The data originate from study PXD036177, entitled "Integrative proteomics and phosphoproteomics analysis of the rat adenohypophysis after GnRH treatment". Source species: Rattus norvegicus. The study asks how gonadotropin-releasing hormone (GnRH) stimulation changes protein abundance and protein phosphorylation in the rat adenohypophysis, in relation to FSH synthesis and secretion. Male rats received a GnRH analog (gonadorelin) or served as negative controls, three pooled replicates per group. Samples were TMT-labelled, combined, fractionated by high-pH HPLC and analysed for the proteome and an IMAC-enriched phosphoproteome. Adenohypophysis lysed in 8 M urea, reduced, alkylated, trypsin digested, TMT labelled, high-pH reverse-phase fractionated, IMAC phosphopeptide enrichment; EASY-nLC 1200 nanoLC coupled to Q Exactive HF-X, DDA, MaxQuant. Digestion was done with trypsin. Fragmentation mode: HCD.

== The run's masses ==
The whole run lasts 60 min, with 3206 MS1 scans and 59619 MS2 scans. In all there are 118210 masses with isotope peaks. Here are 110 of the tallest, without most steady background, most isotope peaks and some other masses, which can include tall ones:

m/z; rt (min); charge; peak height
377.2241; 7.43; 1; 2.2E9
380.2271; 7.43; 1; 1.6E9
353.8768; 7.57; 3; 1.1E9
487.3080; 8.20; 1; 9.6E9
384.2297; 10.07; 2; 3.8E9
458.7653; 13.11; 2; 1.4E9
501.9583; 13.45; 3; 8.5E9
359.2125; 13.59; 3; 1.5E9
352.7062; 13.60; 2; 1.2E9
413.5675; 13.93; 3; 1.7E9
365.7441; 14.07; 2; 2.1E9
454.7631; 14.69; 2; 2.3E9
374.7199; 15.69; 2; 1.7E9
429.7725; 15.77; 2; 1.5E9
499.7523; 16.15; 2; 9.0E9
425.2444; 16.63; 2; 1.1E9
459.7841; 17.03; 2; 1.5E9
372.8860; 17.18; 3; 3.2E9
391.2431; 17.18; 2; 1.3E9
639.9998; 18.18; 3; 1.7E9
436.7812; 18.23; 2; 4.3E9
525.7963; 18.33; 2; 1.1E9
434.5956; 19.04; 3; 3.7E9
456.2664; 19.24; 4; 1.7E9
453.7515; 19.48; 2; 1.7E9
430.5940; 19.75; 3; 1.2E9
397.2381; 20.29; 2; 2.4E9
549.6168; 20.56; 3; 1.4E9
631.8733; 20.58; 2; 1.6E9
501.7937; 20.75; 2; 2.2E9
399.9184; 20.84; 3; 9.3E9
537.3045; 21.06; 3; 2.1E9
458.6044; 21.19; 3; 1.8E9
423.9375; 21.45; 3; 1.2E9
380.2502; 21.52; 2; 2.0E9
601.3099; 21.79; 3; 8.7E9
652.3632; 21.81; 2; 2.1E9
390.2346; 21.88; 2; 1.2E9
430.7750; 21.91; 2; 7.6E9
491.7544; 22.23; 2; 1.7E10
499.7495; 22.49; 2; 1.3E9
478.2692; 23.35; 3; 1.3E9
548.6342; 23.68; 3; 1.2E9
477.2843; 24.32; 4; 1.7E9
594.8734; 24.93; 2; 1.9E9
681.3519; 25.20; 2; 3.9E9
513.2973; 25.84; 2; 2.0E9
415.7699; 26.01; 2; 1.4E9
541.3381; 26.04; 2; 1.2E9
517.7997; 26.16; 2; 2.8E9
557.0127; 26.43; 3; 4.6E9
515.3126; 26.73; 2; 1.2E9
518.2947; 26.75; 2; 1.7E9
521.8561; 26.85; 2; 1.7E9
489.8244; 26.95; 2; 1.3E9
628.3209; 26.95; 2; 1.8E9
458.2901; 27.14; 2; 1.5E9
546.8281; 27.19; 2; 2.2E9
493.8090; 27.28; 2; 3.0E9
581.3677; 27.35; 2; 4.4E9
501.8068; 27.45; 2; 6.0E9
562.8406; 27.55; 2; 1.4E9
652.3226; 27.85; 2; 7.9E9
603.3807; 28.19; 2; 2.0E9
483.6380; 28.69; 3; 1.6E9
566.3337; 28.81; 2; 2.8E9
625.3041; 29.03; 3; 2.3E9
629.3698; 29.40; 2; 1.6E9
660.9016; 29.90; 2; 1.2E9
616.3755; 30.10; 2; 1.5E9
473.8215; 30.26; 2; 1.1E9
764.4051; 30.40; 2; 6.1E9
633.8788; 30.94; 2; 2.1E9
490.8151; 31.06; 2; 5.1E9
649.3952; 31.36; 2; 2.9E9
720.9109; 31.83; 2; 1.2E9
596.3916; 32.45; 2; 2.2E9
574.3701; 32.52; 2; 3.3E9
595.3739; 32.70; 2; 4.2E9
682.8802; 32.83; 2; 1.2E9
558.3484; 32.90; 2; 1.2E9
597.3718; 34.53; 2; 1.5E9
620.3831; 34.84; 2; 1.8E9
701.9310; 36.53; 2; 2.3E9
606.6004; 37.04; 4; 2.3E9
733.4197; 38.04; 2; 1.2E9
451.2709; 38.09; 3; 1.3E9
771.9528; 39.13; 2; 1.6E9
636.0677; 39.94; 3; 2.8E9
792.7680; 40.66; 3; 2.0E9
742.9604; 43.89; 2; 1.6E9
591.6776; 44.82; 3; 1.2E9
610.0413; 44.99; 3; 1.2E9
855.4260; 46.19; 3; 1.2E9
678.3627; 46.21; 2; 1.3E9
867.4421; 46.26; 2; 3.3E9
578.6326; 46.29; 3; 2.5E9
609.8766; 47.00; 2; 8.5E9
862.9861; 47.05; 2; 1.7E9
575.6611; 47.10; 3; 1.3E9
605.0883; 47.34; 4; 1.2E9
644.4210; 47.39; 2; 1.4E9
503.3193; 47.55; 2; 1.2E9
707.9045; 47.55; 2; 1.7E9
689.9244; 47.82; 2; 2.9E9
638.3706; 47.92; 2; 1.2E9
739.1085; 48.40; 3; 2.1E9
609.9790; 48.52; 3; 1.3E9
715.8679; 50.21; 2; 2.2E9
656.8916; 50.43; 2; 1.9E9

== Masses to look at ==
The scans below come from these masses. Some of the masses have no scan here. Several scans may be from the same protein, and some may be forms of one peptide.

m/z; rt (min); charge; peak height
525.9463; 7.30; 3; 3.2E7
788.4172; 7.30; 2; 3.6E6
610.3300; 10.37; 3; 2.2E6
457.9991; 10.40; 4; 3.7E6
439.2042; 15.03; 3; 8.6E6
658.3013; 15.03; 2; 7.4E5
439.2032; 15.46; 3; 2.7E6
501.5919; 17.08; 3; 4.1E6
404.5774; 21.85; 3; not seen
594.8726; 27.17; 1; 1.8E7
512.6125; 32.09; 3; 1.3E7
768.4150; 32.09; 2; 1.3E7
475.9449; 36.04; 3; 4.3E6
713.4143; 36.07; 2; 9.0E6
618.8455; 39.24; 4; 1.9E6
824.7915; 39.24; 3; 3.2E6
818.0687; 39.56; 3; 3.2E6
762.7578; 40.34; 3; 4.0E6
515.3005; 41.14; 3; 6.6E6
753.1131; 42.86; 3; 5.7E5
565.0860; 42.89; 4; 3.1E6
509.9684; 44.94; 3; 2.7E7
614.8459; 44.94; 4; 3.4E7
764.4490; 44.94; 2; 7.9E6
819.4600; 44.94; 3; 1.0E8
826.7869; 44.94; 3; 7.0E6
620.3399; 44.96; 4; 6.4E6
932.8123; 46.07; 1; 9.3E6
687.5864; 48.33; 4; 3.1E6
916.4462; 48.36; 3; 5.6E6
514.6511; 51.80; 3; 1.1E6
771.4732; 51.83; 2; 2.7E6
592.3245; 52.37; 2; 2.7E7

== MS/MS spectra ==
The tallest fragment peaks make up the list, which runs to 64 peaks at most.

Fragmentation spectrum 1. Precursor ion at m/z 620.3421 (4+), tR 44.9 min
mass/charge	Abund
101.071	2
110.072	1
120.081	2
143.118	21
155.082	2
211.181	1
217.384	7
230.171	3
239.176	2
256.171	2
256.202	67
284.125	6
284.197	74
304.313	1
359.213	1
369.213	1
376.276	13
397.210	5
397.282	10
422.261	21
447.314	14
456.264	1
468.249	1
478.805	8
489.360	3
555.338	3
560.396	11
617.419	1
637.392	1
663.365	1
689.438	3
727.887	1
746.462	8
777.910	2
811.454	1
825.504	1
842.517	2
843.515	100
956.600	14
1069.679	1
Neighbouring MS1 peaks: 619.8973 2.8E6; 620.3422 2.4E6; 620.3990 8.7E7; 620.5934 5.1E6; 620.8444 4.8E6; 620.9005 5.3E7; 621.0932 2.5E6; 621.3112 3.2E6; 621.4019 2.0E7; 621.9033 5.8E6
Top hit: [+229.1629]-EPVQQLTQAQVEQMQLK[+229.1629] with a sodium ion in place of a proton (+21.982 Da) (unlocalised)
Posterior probability: 40%
Protein: Spermidine synthase (Srm, M0RCX8), if the peptide is right
Peak identities:
| m/z | ion |
|---|---|
| 101.071 | Q immonium |
| 230.171 | cleaved tag |
| 359.213 | b1 |
| 376.276 | y1 |
| 456.264 | b2 |
| 489.360 | y2 |
| 555.338 | b3 |
| 617.419 | y3 |
| 777.910 | y11^2+ |
| 811.454 | b5 |

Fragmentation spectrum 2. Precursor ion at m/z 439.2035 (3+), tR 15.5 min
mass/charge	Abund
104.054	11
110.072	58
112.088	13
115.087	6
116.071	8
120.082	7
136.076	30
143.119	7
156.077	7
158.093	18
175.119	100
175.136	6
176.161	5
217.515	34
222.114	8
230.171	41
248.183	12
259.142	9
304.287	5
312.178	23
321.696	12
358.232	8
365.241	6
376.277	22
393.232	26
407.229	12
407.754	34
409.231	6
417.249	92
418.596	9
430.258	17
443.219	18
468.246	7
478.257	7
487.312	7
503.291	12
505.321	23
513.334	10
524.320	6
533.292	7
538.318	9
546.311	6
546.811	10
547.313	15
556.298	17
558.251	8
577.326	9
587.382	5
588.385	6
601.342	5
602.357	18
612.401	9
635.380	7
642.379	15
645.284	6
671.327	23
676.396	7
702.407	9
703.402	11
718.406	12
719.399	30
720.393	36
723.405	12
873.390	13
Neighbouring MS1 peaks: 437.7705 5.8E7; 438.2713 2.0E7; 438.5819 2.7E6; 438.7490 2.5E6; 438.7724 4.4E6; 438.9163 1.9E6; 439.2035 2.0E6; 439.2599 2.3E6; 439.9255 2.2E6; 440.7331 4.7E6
Top hit: [+229.1629]-YYN[+0.9840]SDMHR
Posterior probability: 99%
Protein: Spermidine synthase (Srm, M0RCX8)
Peak identities:
| m/z | ion |
|---|---|
| 104.054 | M immonium |
| 110.072 | H immonium |
| 112.088 | R-NH3 immonium |
| 136.076 | Y immonium |
| 158.093 | y1-NH3 |
| 175.119 | y1 |
| 222.114 | y3^2+ |
| 230.171 | cleaved tag |
| 312.178 | y2 |
| 365.241 | a1 |
| 393.232 | b1 |
| 443.219 | y3 |
| 556.298 | b2 |
| 558.251 | y4 |
| 645.284 | y5 |
| 671.327 | b3 |
| 873.390 | b5 |

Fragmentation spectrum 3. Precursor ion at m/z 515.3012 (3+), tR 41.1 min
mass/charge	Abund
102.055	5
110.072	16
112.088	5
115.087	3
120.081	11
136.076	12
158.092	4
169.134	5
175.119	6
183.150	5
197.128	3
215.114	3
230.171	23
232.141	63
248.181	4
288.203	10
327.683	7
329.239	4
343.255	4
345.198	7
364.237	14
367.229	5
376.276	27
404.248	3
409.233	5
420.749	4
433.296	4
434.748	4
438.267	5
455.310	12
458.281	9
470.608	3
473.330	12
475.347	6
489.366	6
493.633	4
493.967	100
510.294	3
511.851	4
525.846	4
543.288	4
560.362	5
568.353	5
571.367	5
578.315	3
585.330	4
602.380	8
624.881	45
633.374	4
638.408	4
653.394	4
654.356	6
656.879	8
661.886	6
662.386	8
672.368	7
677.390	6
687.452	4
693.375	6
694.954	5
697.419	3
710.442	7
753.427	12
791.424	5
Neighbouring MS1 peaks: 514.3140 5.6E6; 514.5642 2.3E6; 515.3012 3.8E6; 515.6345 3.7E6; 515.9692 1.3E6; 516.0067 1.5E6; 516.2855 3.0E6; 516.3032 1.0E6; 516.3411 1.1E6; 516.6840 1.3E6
Top hit: [+229.1629]-DILRPILM[+15.9949]DGR
Posterior probability: 99%
Protein: von Willebrand factor A domain-containing protein 5A (Vwa5al1, D4A1U8)
Peak identities:
| m/z | ion |
|---|---|
| 112.088 | R-NH3 immonium |
| 158.092 | y1-NH3 |
| 175.119 | y1 |
| 215.114 | y2-NH3 |
| 230.171 | cleaved tag |
| 232.141 | y2 |
| 345.198 | b1 |
| 364.237 | b4^2+ |
| 404.248 | b5-NH3^2+ |
| 458.281 | b2 |
| 493.967 | p-CH4SO^3+ |
| 525.846 | b7^2+ |
| 543.288 | y5-CH4SO |
| 571.367 | b3 |
| 656.879 | b9^2+ |
| 710.442 | b4-NH3 |
| 753.427 | y7-CH4SO |

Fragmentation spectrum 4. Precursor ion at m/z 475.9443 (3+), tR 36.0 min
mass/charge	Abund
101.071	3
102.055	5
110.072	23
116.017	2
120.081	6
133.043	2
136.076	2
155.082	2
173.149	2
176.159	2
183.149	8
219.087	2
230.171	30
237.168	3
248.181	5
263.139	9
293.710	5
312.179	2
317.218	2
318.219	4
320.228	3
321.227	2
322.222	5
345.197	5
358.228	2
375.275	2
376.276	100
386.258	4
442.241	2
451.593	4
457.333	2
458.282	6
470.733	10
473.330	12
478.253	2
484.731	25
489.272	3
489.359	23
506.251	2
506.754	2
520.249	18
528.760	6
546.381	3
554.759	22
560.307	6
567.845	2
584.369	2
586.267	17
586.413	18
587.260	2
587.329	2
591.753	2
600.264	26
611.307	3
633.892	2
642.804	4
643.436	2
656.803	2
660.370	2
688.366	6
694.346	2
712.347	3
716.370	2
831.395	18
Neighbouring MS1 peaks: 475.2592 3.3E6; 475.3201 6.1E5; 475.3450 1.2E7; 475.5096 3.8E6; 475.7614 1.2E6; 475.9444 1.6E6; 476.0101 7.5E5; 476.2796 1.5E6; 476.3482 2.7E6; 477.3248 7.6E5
Top hit: [+229.1629]-M[+15.9949]TFSLQPK[+229.1629]
Posterior probability: 90%
Protein: von Willebrand factor A domain-containing protein 5A (Vwa5al1, D4A1U8)
Peak identities:
| m/z | ion |
|---|---|
| 101.071 | Q immonium |
| 120.081 | F immonium |
| 230.171 | cleaved tag |
| 237.168 | y2^2+ |
| 376.276 | y1 |
| 473.330 | y2 |
| 478.253 | b2 |
| 694.346 | b4-H2O |

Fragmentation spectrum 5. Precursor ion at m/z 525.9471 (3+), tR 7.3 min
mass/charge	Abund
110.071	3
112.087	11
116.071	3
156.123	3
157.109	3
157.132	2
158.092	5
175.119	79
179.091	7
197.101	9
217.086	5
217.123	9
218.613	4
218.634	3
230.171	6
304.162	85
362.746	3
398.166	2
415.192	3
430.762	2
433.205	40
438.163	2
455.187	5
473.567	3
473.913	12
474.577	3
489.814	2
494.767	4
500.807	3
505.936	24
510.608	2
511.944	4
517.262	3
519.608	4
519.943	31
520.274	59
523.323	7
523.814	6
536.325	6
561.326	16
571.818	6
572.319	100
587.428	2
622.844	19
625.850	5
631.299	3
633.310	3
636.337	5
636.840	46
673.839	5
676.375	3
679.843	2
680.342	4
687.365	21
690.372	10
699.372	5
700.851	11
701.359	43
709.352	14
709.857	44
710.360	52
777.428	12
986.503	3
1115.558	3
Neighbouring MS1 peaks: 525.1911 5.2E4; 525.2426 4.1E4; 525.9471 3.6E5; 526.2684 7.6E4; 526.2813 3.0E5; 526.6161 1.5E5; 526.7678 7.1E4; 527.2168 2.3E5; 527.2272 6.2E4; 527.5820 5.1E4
Top hit: [+229.1629]-K[+229.1629]HGGPADEER with a sodium ion in place of a proton (+21.982 Da); the site is not settled
Posterior probability: 90%
Protein: Superoxide dismutase [Cu-Zn] (Sod1, P07632)
Peak identities:
| m/z | ion |
|---|---|
| 110.071 | H immonium |
| 112.087 | R-NH3 immonium |
| 157.109 | y1-H2O |
| 158.092 | y1-NH3 |
| 175.119 | y1 |
| 230.171 | cleaved tag |
| 304.162 | y2 |
| 362.746 | b2^2+ |
| 398.166 | y7^2+ |
| 415.192 | y3-H2O |
| 433.205 | y3 |
| 519.943 | p-H2O^3+ |
| 520.274 | p-NH3^3+ |
| 572.319 | b7^2+ |
| 587.428 | b1 |
| 636.840 | b8^2+ |
| 701.359 | b9^2+ |

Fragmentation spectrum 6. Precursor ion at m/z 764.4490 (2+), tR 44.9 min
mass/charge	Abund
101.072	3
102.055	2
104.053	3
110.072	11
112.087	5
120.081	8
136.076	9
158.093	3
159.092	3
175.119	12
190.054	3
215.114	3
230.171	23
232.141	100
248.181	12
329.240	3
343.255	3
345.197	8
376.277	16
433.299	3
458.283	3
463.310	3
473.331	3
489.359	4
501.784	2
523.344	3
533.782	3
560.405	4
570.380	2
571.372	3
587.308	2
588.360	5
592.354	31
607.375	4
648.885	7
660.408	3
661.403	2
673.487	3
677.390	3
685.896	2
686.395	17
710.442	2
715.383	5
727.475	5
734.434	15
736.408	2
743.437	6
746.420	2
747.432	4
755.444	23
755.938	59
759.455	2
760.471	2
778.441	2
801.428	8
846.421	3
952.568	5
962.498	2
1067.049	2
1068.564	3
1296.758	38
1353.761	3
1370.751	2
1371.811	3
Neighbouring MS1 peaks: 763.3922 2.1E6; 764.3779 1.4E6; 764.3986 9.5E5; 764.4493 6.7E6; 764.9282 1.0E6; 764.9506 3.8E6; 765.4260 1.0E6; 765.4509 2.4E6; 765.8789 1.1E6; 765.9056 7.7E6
Against scan 3, this peptide measures about 16.00 Da lighter. Shared peaks include that scan's b1, b2, b3, y1 and y2. Shifted by that mass, divided by the ion's charge: scan 3's b9^2+ to 648.885.
Top hit: [+229.1629]-DILRPILMDGR
Posterior probability: 95%
Protein: von Willebrand factor A domain-containing protein 5A (Vwa5al1, D4A1U8)
Peak identities:
| m/z | ion |
|---|---|
| 104.053 | M immonium |
| 112.087 | R-NH3 immonium |
| 158.093 | y1-NH3 |
| 175.119 | y1 |
| 215.114 | y2-NH3 |
| 230.171 | cleaved tag |
| 232.141 | y2 |
| 345.197 | b1 |
| 458.283 | b2 |
| 571.372 | b3 |
| 592.354 | y10^2+ |
| 648.885 | b9^2+ |
| 677.390 | b10^2+ |
| 710.442 | b4-NH3 |
| 727.475 | b4 |
| 755.444 | p-H2O^2+ |
| 755.938 | p-NH3^2+ |
| 801.428 | y7 |
| 1296.758 | b9 |
| 1353.761 | b10 |

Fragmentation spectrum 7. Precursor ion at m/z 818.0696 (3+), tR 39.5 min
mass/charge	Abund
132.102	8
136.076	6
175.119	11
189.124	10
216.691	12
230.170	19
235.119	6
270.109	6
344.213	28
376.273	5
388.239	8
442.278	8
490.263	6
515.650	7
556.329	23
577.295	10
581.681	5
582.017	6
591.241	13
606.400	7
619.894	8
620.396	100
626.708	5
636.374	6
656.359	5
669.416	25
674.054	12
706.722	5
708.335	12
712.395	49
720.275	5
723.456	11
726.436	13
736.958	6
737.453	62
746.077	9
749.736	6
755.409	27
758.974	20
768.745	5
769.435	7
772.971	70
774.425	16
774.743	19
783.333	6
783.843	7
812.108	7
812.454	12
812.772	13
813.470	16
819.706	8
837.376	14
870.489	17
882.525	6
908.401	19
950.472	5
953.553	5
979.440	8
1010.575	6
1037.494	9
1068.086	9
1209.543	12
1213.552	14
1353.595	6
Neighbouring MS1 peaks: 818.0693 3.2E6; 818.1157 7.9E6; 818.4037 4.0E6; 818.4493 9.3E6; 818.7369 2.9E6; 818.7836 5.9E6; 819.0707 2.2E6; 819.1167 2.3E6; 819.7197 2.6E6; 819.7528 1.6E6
Top hit: none found

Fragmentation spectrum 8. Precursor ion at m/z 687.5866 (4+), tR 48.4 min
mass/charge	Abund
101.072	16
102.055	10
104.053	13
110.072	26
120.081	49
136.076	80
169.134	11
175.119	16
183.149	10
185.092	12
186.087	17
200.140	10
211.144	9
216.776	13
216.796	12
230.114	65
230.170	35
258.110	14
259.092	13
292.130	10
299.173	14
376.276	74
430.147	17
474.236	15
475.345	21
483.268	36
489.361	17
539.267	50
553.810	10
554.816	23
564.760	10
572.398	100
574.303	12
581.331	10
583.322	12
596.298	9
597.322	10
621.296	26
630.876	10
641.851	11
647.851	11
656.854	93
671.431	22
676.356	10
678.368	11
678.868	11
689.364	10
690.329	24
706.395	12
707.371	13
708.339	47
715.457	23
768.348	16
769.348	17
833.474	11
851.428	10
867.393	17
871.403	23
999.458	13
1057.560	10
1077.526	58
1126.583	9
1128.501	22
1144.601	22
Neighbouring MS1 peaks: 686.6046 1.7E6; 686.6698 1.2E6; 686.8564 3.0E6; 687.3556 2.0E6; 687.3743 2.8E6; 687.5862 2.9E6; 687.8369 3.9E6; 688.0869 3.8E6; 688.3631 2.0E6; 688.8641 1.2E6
Top hit: [+229.1629]-DEFSYQEMIANLPLC[+57.0215]SHPNPR
Posterior probability: 99%
Protein: Spermidine synthase (Srm, M0RCX8)
Peak identities:
| m/z | ion |
|---|---|
| 101.072 | Q immonium |
| 102.055 | E immonium |
| 104.053 | M immonium |
| 110.072 | H immonium |
| 120.081 | F immonium |
| 136.076 | Y immonium |
| 175.119 | y1 |
| 230.170 | cleaved tag |
| 299.173 | internal IAN |
| 474.236 | b2 |
| 483.268 | y4 |
| 539.267 | y9^2+ |
| 690.329 | b4-H2O |
| 708.339 | b4 |
| 867.393 | y7 |
| 871.403 | b5 |
| 999.458 | b6 |
| 1077.526 | y9 |
| 1128.501 | b7 |

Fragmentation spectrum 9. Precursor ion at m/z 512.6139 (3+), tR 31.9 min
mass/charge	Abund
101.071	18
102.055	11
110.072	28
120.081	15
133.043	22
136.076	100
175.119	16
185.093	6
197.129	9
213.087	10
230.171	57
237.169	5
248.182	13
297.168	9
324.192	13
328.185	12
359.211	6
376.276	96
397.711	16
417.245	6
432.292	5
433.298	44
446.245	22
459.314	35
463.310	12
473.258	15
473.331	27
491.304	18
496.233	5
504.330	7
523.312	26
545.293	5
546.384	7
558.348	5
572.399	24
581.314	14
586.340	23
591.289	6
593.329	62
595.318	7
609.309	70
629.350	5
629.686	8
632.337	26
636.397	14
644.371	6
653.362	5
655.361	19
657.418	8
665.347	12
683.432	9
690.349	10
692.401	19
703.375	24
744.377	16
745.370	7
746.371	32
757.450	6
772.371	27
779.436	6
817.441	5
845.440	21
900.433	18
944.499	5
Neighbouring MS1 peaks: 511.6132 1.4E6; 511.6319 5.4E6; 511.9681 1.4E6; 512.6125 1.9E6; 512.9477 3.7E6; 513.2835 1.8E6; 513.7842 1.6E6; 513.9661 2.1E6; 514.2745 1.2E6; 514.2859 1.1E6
Top hit: [+229.1629]-ESYYQLM[+15.9949]K[+229.1629]
Posterior probability: 99%
Protein: Spermidine synthase (Srm, M0RCX8)
Peak identities:
| m/z | ion |
|---|---|
| 101.071 | Q immonium |
| 102.055 | E immonium |
| 136.076 | Y immonium |
| 230.171 | cleaved tag |
| 359.211 | b1 |
| 376.276 | y1 |
| 446.245 | b2 |
| 459.314 | y2-CH4SO |
| 523.312 | y2 |
| 572.399 | y3-CH4SO |
| 581.314 | a3 |
| 609.309 | b3 |
| 636.397 | y3 |
| 744.377 | a4 |
| 772.371 | b4 |
| 900.433 | b5 |

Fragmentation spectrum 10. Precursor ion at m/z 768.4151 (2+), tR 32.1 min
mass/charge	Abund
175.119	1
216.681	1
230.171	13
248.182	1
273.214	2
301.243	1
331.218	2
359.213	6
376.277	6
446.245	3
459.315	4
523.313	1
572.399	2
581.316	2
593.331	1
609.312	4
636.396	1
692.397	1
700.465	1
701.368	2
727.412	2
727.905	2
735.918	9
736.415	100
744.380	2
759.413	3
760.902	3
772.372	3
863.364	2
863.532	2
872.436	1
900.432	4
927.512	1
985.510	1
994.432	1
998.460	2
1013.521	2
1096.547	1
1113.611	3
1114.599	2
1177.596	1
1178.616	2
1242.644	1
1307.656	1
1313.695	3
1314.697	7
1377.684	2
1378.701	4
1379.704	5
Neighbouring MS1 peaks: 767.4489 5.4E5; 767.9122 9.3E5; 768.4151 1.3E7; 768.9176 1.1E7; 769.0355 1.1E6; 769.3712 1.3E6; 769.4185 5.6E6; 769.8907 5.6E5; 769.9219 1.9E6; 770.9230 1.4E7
Same neutral mass as scan 9, at another charge and at about the same time. Shared peaks include scan 9's b1, b2, b3, b4, b5, y1, y2 and y3.
Top hit: [+229.1629]-ESYYQLM[+15.9949]K[+229.1629]
Posterior probability: 99%
Protein: Spermidine synthase (Srm, M0RCX8)
Peak identities:
| m/z | ion |
|---|---|
| 230.171 | cleaved tag |
| 331.218 | a1 |
| 359.213 | b1 |
| 376.277 | y1 |
| 446.245 | b2 |
| 459.315 | y2-CH4SO |
| 523.313 | y2 |
| 572.399 | y3-CH4SO |
| 581.316 | a3 |
| 609.312 | b3 |
| 636.396 | y3 |
| 736.415 | p-CH4SO^2+ |
| 744.380 | a4 |
| 759.413 | p-H2O^2+ |
| 772.372 | b4 |
| 872.436 | a5 |
| 900.432 | b5 |
| 927.512 | y5 |
| 1013.521 | b6 |
| 1096.547 | b7-CH4SO |
| 1113.611 | y7-CH4SO |

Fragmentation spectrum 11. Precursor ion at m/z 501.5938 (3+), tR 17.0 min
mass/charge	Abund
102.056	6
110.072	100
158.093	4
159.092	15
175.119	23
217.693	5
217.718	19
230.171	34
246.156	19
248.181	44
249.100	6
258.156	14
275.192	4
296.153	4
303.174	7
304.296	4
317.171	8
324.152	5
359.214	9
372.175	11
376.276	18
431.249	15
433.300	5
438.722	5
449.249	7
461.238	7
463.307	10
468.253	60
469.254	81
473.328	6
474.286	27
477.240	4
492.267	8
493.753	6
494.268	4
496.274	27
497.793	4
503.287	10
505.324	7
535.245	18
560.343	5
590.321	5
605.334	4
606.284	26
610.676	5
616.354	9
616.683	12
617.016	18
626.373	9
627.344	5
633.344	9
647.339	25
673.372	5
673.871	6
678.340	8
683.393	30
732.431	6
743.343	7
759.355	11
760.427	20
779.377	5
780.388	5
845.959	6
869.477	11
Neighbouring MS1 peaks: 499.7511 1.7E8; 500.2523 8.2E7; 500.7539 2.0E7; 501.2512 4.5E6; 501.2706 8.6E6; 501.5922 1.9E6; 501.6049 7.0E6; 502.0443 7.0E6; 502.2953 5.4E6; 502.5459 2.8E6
Top hit: [+229.1629]-C[+57.0215]SLGLHASGSER
Posterior probability: 80%
Protein: Synaptotagmin-13 (Syt13, Q925B5), if the peptide is right
Peak identities:
| m/z | ion |
|---|---|
| 102.056 | E immonium |
| 110.072 | H immonium |
| 158.093 | y1-NH3 |
| 175.119 | y1 |
| 230.171 | cleaved tag |
| 372.175 | y7^2+ |
| 449.249 | b6^2+ |
| 477.240 | b2 |
| 535.245 | y5 |
| 590.321 | b3 |
| 606.284 | y6 |
| 647.339 | b4 |
| 732.431 | a5 |
| 743.343 | y7 |
| 760.427 | b5 |

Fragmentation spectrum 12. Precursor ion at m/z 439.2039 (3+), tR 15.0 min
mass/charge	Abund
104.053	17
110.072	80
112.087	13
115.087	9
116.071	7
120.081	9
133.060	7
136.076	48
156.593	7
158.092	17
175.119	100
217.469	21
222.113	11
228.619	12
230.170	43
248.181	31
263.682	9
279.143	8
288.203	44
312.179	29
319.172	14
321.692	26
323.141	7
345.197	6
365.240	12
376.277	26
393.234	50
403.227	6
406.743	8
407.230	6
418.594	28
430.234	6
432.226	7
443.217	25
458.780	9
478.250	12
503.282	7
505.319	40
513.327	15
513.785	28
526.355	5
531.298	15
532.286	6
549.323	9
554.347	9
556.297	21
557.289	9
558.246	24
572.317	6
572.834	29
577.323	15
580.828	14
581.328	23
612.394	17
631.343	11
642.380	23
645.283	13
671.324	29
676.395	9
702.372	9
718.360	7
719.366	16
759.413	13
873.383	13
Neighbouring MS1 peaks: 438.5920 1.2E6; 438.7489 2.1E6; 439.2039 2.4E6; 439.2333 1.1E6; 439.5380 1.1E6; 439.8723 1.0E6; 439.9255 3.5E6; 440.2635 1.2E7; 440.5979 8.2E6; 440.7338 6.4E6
Same precursor as scan 2. Shared peaks include that scan's b3, b5, y1, y2, y3, y3^2+, y4 and y5.
Top hit: [+229.1629]-YYN[+0.9840]SDMHR
Posterior probability: 99%
Protein: Spermidine synthase (Srm, M0RCX8)
Peak identities:
| m/z | ion |
|---|---|
| 104.053 | M immonium |
| 110.072 | H immonium |
| 112.087 | R-NH3 immonium |
| 136.076 | Y immonium |
| 156.593 | y2^2+ |
| 158.092 | y1-NH3 |
| 175.119 | y1 |
| 222.113 | y3^2+ |
| 230.170 | cleaved tag |
| 312.179 | y2 |
| 323.141 | y5^2+ |
| 365.240 | a1 |
| 393.234 | b1 |
| 443.217 | y3 |
| 556.297 | b2 |
| 558.246 | y4 |
| 645.283 | y5 |
| 671.324 | b3 |
| 873.383 | b5 |

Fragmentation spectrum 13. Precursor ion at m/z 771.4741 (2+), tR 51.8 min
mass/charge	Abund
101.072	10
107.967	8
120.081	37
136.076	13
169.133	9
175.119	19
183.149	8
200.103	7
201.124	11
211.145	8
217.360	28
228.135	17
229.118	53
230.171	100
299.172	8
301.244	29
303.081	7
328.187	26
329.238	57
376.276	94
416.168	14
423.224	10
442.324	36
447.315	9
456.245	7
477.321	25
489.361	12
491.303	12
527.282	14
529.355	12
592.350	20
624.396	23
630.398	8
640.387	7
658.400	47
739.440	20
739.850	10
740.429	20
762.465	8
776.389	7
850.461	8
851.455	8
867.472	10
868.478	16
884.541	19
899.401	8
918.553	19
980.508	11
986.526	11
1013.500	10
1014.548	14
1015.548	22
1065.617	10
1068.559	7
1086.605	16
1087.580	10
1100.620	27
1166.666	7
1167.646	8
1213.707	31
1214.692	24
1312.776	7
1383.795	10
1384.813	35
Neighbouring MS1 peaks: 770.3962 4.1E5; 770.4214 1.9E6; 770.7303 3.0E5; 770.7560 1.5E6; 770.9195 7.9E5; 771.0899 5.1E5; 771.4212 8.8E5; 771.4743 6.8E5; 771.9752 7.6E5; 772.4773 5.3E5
Top hit: [+229.1629]-VISELFFTK[+229.1629]
Posterior probability: 99%
Protein: dolichyl-phosphate-mannose--protein mannosyltransferase (Tmtc1, A0ABK0LJ67)
Peak identities:
| m/z | ion |
|---|---|
| 120.081 | F immonium |
| 201.124 | internal IS |
| 230.171 | cleaved tag |
| 301.244 | a1 |
| 329.238 | b1 |
| 376.276 | y1 |
| 442.324 | b2 |
| 477.321 | y2 |
| 529.355 | b3 |
| 624.396 | y3 |
| 640.387 | b4-H2O |
| 658.400 | b4 |
| 762.465 | p-H2O^2+ |
| 884.541 | y5 |
| 918.553 | b6 |
| 1065.617 | b7 |
| 1100.620 | y7 |
| 1166.666 | b8 |
| 1213.707 | y8 |

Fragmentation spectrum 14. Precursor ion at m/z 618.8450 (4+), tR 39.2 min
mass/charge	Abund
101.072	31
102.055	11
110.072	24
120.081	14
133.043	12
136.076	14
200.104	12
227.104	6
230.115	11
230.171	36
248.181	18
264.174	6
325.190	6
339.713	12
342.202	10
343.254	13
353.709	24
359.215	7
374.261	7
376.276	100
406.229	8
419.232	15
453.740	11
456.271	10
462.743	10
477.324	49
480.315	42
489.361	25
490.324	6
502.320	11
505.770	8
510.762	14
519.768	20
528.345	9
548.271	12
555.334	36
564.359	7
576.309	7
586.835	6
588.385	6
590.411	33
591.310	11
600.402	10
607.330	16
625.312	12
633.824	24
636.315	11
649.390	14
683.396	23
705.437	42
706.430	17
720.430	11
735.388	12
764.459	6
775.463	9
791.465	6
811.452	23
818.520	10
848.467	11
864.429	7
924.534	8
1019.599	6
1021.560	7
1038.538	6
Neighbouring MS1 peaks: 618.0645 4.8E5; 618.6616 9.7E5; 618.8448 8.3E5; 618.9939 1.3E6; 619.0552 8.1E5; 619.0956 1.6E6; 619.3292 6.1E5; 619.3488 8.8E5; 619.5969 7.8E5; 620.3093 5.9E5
Top hit: [+229.1629]-EPVQQLTQAQVEQM[+15.9949]QLK[+229.1629]
Posterior probability: 99%
Protein: Spermidine synthase (Srm, M0RCX8)
Peak identities:
| m/z | ion |
|---|---|
| 101.072 | Q immonium |
| 102.055 | E immonium |
| 230.171 | cleaved tag |
| 325.190 | internal PVQ |
| 359.215 | b1 |
| 376.276 | y1 |
| 456.271 | b2 |
| 489.361 | y2 |
| 555.334 | b3 |
| 600.402 | y3-NH3 |
| 683.396 | b4 |
| 764.459 | y4 |
| 811.452 | b5 |
| 924.534 | b6 |
| 1021.560 | y6 |

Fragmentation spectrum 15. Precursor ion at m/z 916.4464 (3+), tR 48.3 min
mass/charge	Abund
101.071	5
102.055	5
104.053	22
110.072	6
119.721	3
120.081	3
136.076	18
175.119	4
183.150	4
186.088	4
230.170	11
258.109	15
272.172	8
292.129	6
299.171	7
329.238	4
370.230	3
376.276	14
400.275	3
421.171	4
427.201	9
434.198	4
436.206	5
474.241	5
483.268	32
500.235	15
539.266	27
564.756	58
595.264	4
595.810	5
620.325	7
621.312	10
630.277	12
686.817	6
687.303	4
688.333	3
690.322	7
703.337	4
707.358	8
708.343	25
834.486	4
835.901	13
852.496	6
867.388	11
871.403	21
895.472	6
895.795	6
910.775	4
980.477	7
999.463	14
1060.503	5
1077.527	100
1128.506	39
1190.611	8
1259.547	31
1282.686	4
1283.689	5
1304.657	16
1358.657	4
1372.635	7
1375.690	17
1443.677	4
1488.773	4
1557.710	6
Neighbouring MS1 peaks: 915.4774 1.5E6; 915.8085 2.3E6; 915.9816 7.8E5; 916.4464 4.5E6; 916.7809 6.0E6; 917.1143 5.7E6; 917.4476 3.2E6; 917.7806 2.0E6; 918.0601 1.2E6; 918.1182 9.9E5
Same neutral mass as scan 8, in a different charge state and at about the same time. Recurring here: that scan's b5, b6, b7, y1, y4, y7, y9 and y9^2+.
Top hit: [+229.1629]-DEFSYQEMIANLPLC[+57.0215]SHPNPR
Posterior probability: 99%
Protein: Spermidine synthase (Srm, M0RCX8)
Peak identities:
| m/z | ion |
|---|---|
| 101.071 | Q immonium |
| 102.055 | E immonium |
| 104.053 | M immonium |
| 110.072 | H immonium |
| 120.081 | F immonium |
| 136.076 | Y immonium |
| 175.119 | y1 |
| 186.088 | internal AN |
| 230.170 | cleaved tag |
| 258.109 | internal QE |
| 272.172 | y2 |
| 292.129 | internal YQ |
| 299.171 | internal IAN |
| 421.171 | internal YQE |
| 434.198 | y7^2+ |
| 474.241 | b2 |
| 483.268 | y4 |
| 539.266 | y9^2+ |
| 595.264 | internal PLC[+57.0215]SH |
| 595.810 | y10^2+ |
| 620.325 | y5 |
| 621.312 | b3 |
| 707.358 | y6 |
| 708.343 | b4 |
| 867.388 | y7 |
| 871.403 | b5 |
| 910.775 | p-NH3^3+ |
| 980.477 | y8 |
| 999.463 | b6 |
| 1060.503 | y9-NH3 |
| 1077.527 | y9 |
| 1128.506 | b7 |
| 1190.611 | y10 |
| 1259.547 | b8 |
| 1304.657 | y11 |
| 1358.657 | y12-NH3 |
| 1372.635 | b9 |
| 1375.690 | y12 |
| 1443.677 | b10 |
| 1488.773 | y13 |
| 1557.710 | b11 |

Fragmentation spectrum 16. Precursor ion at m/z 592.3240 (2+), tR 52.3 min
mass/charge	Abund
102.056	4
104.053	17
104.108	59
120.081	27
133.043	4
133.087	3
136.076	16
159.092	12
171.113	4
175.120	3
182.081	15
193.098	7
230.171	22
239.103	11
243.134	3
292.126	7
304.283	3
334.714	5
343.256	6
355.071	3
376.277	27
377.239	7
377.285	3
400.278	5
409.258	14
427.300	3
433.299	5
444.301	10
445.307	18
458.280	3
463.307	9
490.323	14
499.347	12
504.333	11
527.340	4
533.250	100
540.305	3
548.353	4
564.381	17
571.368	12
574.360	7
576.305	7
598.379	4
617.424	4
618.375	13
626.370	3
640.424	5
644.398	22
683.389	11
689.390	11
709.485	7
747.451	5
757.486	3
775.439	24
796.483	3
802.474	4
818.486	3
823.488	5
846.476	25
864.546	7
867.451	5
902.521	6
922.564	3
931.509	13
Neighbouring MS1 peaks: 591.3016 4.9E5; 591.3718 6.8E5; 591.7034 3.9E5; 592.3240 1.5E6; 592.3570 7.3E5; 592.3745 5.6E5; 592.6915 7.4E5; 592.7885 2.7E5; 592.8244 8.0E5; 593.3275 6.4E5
Top hit: [+229.1629]-FLPGMAVGY
Posterior probability: 99%
Protein: Spermidine synthase (Srm, M0RCX8)
Peak identities:
| m/z | ion |
|---|---|
| 104.053 | M immonium |
| 120.081 | F immonium |
| 136.076 | Y immonium |
| 182.081 | y1 |
| 230.171 | cleaved tag |
| 239.103 | y2 |
| 377.239 | b1 |
| 490.323 | b2 |
| 644.398 | b4 |
| 775.439 | b5 |
| 818.486 | a6 |
| 846.476 | b6 |

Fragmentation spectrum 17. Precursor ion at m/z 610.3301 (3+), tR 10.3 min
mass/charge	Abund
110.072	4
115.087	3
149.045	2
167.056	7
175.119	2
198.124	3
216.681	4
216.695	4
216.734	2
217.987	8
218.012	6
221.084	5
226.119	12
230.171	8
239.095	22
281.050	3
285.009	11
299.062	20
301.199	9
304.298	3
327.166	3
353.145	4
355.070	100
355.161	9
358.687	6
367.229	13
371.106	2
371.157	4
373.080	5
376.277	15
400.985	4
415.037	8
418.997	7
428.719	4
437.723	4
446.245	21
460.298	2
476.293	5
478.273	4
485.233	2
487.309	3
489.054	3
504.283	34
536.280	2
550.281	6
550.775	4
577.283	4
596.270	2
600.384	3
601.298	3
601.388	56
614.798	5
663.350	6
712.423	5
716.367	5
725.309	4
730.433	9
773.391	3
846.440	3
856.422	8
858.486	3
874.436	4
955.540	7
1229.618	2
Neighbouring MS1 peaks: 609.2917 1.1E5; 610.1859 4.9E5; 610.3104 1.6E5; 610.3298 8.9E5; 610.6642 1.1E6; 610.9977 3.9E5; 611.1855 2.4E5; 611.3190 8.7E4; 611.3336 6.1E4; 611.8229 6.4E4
Top hit: [+229.1629]-HHPN[+0.9840]GTPQEPQK[+229.1629]
Posterior probability: 98%
Protein: von Willebrand factor A domain-containing protein 5A (Vwa5al1, D4A1U8)
Peak identities:
| m/z | ion |
|---|---|
| 110.072 | H immonium |
| 198.124 | internal PQ-CO |
| 226.119 | internal PQ |
| 230.171 | cleaved tag |
| 301.199 | y3^2+ |
| 327.166 | internal TPQ |
| 355.161 | internal PQE |
| 358.687 | b4^2+ |
| 367.229 | b1 |
| 371.157 | internal PN[+0.9840]GT |
| 376.277 | y1 |
| 428.719 | b6-H2O^2+ |
| 437.723 | b6^2+ |
| 476.293 | a2 |
| 478.273 | y6^2+ |
| 487.309 | y2-NH3 |
| 504.283 | b2 |
| 550.281 | b8^2+ |
| 596.270 | internal PN[+0.9840]GTPQ |
| 601.388 | y3 |
| 614.798 | b9^2+ |
| 663.350 | y10^2+ |
| 712.423 | y4-H2O |
| 716.367 | b4 |
| 730.433 | y4 |
| 773.391 | b5 |
| 846.440 | a6 |
| 856.422 | b6-H2O |
| 858.486 | y5 |
| 874.436 | b6 |
| 955.540 | y6 |

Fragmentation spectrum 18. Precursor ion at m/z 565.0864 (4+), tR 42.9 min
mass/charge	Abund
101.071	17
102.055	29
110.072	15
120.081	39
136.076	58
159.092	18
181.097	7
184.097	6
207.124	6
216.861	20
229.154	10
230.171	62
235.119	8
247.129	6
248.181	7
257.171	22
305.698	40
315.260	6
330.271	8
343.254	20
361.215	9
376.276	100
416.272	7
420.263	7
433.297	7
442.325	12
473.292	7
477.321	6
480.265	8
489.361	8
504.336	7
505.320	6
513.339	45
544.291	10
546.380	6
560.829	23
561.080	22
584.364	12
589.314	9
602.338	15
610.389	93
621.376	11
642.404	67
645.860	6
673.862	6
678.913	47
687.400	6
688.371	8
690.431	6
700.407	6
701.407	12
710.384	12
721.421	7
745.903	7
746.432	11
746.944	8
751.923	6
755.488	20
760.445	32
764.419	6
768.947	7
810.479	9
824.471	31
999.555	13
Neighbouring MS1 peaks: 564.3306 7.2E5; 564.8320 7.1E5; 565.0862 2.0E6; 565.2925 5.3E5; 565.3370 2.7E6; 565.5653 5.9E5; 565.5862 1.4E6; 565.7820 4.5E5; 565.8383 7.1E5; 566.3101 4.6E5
Top hit: [+229.1629]-IVAELEDK[+229.1629]YQPHK[+229.1629]
Posterior probability: 99%
Protein: von Willebrand factor A domain-containing protein 5A (Vwa5al1, D4A1U8)
Peak identities:
| m/z | ion |
|---|---|
| 101.071 | Q immonium |
| 102.055 | E immonium |
| 110.072 | H immonium |
| 136.076 | Y immonium |
| 207.124 | internal PH-CO |
| 230.171 | cleaved tag |
| 235.119 | internal PH |
| 257.171 | y2^2+ |
| 305.698 | y3^2+ |
| 315.260 | a1 |
| 343.254 | b1 |
| 361.215 | y4-NH3^2+ |
| 376.276 | y1 |
| 420.263 | y6^3+ |
| 442.325 | b2 |
| 473.292 | internal DK[+229.1629] |
| 513.339 | y2 |
| 560.829 | p-NH3^4+ |
| 561.080 | p-NH3^4+ isotope |
| 602.338 | internal EDK[+229.1629] |
| 610.389 | y3 |
| 621.376 | y6-NH3^2+ |
| 642.404 | b4 |
| 678.913 | b8^2+ |
| 687.400 | y7^2+ |
| 721.421 | y4-NH3 |
| 751.923 | y8^2+ |
| 755.488 | b5 |
| 760.445 | b9^2+ |
| 764.419 | internal DK[+229.1629]YQ |
| 824.471 | b10^2+ |
| 999.555 | b7 |

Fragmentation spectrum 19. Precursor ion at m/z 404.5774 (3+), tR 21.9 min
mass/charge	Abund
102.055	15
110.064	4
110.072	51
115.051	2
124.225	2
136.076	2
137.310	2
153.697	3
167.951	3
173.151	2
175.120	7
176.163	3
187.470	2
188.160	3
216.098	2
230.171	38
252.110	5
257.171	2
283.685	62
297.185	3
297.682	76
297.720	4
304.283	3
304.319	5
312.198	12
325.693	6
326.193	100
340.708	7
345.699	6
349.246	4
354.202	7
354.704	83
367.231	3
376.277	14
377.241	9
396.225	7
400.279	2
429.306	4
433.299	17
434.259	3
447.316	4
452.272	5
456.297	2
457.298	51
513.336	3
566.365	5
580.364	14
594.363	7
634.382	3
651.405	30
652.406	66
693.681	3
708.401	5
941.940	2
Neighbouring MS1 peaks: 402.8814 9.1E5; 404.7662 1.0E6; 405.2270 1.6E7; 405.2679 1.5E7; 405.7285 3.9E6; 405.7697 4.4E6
Top hit: no confident match

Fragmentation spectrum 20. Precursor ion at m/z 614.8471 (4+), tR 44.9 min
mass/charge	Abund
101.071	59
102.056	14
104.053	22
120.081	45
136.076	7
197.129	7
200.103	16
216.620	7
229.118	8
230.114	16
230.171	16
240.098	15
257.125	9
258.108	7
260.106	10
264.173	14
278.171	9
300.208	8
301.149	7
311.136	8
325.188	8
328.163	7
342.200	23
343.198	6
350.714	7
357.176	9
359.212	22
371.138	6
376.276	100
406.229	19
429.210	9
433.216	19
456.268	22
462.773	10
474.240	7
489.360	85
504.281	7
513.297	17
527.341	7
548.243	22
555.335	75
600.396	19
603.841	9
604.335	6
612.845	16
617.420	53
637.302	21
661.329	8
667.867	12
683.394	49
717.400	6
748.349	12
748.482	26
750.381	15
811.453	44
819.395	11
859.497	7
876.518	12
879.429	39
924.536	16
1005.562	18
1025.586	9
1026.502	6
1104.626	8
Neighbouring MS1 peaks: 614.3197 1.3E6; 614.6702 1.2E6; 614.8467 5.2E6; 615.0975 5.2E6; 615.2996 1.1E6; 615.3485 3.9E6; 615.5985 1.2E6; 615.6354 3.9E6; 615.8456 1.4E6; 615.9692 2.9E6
Compared with scan 14, the neutral mass is about 15.99 Da lighter. Recurring here: scan 14's b1, b2, b3, b4, b5, b6, y1 and y2. Shifted by that mass: scan 14's y6 to 1005.562.
Top hit: [+229.1629]-EPVQQLTQAQVEQMQLK[+229.1629]
Posterior probability: 99%
Protein: Spermidine synthase (Srm, M0RCX8)
Peak identities:
| m/z | ion |
|---|---|
| 101.071 | Q immonium |
| 102.056 | E immonium |
| 104.053 | M immonium |
| 197.129 | internal PV |
| 200.103 | internal QA |
| 229.118 | internal VE |
| 230.114 | internal TQ |
| 230.171 | cleaved tag |
| 240.098 | internal EQ-H2O |
| 257.125 | internal QQ |
| 258.108 | internal EQ |
| 260.106 | internal QM |
| 301.149 | internal TQA |
| 325.188 | internal PVQ |
| 328.163 | internal QAQ |
| 343.198 | internal QLT |
| 357.176 | internal QVE |
| 359.212 | b1 |
| 376.276 | y1 |
| 429.210 | internal TQAQ |
| 456.268 | b2 |
| 489.360 | y2 |
| 527.341 | a3 |
| 555.335 | b3 |
| 600.396 | y3-NH3 |
| 617.420 | y3 |
| 683.394 | b4 |
| 811.453 | b5 |
| 859.497 | y5-NH3 |
| 876.518 | y5 |
| 924.536 | b6 |
| 1005.562 | y6 |
| 1025.586 | b7 |
| 1104.626 | y7 |
Likely also present: [+229.1629]-EDYIEFASLDGSNR [z=3] - y4 433.216, b2 474.240, y5 548.243, b3 637.302, y6 661.329, y8 819.395, b5 879.429, b6 1026.502

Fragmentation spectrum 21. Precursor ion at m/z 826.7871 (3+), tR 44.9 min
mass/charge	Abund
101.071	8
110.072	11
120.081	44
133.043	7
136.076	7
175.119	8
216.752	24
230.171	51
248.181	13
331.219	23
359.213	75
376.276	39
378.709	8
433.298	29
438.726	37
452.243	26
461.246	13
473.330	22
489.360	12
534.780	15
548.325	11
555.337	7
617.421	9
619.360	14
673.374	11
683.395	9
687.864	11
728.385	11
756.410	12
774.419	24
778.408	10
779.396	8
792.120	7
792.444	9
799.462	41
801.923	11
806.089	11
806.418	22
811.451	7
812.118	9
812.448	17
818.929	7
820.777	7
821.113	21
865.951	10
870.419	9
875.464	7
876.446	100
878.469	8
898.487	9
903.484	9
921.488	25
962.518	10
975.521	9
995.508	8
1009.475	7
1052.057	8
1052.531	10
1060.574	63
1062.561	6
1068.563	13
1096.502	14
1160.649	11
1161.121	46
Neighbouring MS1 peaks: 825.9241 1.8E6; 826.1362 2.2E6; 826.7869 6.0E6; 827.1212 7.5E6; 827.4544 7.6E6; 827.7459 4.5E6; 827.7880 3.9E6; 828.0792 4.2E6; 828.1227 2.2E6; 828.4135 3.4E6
Top hit: [+229.1629]-EPVQQLTQAQVEQMQLK[+229.1629] + a sodium ion in place of a proton (+21.982 Da) (site open)
Posterior probability: 40%
Protein: Spermidine synthase (Srm, M0RCX8), if the peptide is right
Peak identities:
| m/z | ion |
|---|---|
| 101.071 | Q immonium |
| 230.171 | cleaved tag |
| 331.219 | a1 |
| 359.213 | b1 |
| 376.276 | y1 |
| 489.360 | y2 |
| 555.337 | b3 |
| 617.421 | y3 |
| 683.395 | b4 |
| 811.451 | b5 |
| 820.777 | p-H2O^3+ |
| 821.113 | p-NH3^3+ |
| 898.487 | y13^2+ |
| 962.518 | y14^2+ |
| 1052.057 | y16-NH3^2+ |
| 1060.574 | y16^2+ |

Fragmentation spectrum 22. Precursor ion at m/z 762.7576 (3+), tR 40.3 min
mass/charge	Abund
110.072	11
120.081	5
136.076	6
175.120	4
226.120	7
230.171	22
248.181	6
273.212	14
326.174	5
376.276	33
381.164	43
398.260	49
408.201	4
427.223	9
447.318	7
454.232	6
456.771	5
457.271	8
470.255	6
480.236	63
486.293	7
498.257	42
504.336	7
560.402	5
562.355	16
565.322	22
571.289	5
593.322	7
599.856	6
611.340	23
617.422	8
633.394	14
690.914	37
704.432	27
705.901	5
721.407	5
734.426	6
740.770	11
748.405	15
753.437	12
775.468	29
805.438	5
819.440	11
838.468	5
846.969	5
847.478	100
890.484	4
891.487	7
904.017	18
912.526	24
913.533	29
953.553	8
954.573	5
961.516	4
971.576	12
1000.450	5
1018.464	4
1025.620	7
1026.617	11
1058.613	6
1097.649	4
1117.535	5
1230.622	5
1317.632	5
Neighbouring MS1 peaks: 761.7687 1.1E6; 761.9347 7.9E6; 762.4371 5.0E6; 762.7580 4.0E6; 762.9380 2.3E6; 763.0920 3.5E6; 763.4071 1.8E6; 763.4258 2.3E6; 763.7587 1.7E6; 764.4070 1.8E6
Top hit: [+229.1629]-C[+47.9847]VIPTDTRPELSHLAK[+229.1629]
Posterior probability: 85%
Protein: von Willebrand factor A domain-containing protein 5A (Vwa5al1, D4A1U8)
Peak identities:
| m/z | ion |
|---|---|
| 110.072 | H immonium |
| 230.171 | cleaved tag |
| 376.276 | y1 |
| 381.164 | b1 |
| 427.223 | internal IPTD |
| 447.318 | y2 |
| 480.236 | b2 |
| 560.402 | y3 |
| 565.322 | a3 |
| 571.289 | internal PTDTR |
| 593.322 | b3 |
| 690.914 | y10^2+ |
| 838.468 | y13-H2O^2+ |
| 847.478 | y13^2+ |
| 904.017 | y14^2+ |
| 953.553 | y15^2+ |
| 1026.617 | y7 |

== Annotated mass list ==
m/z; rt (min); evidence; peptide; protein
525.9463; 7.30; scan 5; [+229.1629]-K[+229.1629]HGGPADEER with a sodium ion in place of a proton (+21.982 Da); the site is not settled; Sod1
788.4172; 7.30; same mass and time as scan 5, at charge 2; [+229.1629]-K[+229.1629]HGGPADEER, carrying a sodium ion in place of a proton (+21.982 Da) at an undetermined site; Sod1
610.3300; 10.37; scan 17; [+229.1629]-HHPN[+0.9840]GTPQEPQK[+229.1629]; Vwa5al1
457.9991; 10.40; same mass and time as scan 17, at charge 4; [+229.1629]-HHPN[+0.9840]GTPQEPQK[+229.1629]; Vwa5al1
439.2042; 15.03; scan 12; [+229.1629]-YYN[+0.9840]SDMHR; Srm
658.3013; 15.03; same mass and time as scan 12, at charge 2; [+229.1629]-YYN[+0.9840]SDMHR; Srm
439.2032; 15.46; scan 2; [+229.1629]-YYN[+0.9840]SDMHR; Srm
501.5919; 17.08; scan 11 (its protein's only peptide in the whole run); [+229.1629]-C[+57.0215]SLGLHASGSER (uncertain); Syt13, if the peptide is right (rests on one peptide)
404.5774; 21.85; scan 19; unlabelled; -
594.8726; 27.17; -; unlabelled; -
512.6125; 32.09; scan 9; [+229.1629]-ESYYQLM[+15.9949]K[+229.1629]; Srm
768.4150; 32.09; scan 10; [+229.1629]-ESYYQLM[+15.9949]K[+229.1629]; Srm
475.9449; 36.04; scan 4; [+229.1629]-M[+15.9949]TFSLQPK[+229.1629]; Vwa5al1
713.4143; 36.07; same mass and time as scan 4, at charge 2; [+229.1629]-M[+15.9949]TFSLQPK[+229.1629]; Vwa5al1
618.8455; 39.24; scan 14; [+229.1629]-EPVQQLTQAQVEQM[+15.9949]QLK[+229.1629]; Srm
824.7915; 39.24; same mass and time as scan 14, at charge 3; [+229.1629]-EPVQQLTQAQVEQM[+15.9949]QLK[+229.1629]; Srm
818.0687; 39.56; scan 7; unlabelled; -
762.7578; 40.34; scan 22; [+229.1629]-C[+47.9847]VIPTDTRPELSHLAK[+229.1629]; Vwa5al1
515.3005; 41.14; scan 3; [+229.1629]-DILRPILM[+15.9949]DGR; Vwa5al1
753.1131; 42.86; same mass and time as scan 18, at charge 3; [+229.1629]-IVAELEDK[+229.1629]YQPHK[+229.1629]; Vwa5al1
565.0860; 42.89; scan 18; [+229.1629]-IVAELEDK[+229.1629]YQPHK[+229.1629]; Vwa5al1
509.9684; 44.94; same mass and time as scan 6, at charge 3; [+229.1629]-DILRPILMDGR; Vwa5al1
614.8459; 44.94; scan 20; [+229.1629]-EPVQQLTQAQVEQMQLK[+229.1629]; Srm
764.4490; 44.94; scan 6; [+229.1629]-DILRPILMDGR; Vwa5al1
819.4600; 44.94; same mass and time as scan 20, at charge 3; [+229.1629]-EPVQQLTQAQVEQMQLK[+229.1629]; Srm
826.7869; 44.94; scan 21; [+229.1629]-EPVQQLTQAQVEQMQLK[+229.1629] plus a sodium ion in place of a proton (+21.982 Da), site not determined (only a guess); Srm, if the peptide is right
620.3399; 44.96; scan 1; [+229.1629]-EPVQQLTQAQVEQMQLK[+229.1629], carrying a sodium ion in place of a proton (+21.982 Da) at an undetermined site (only a guess); Srm, if the peptide is right
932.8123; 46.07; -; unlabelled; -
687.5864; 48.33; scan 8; [+229.1629]-DEFSYQEMIANLPLC[+57.0215]SHPNPR; Srm
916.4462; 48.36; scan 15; [+229.1629]-DEFSYQEMIANLPLC[+57.0215]SHPNPR; Srm
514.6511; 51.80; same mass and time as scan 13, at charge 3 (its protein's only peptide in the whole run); [+229.1629]-VISELFFTK[+229.1629]; Tmtc1 (rests on one peptide)
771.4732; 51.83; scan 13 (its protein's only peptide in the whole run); [+229.1629]-VISELFFTK[+229.1629]; Tmtc1 (rests on one peptide)
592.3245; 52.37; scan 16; [+229.1629]-FLPGMAVGY; Srm

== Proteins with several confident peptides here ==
- Scans 2, 8, 9, 10, 12, 14, 15, 16 and 20: 5 peptides of Spermidine synthase (Srm, M0RCX8). These scans cover residues 75-95, 136-144, 187-194 and 261-285 of its 321 residues. Scans 1 and 21 may belong here too.
- Scans 3, 4, 6, 17, 18 and 22: 5 peptides of von Willebrand factor A domain-containing protein 5A (Vwa5al1, D4A1U8). These scans cover residues 190-202, 648-655, 724-734, 765-776 and 782-797 of its 915 residues.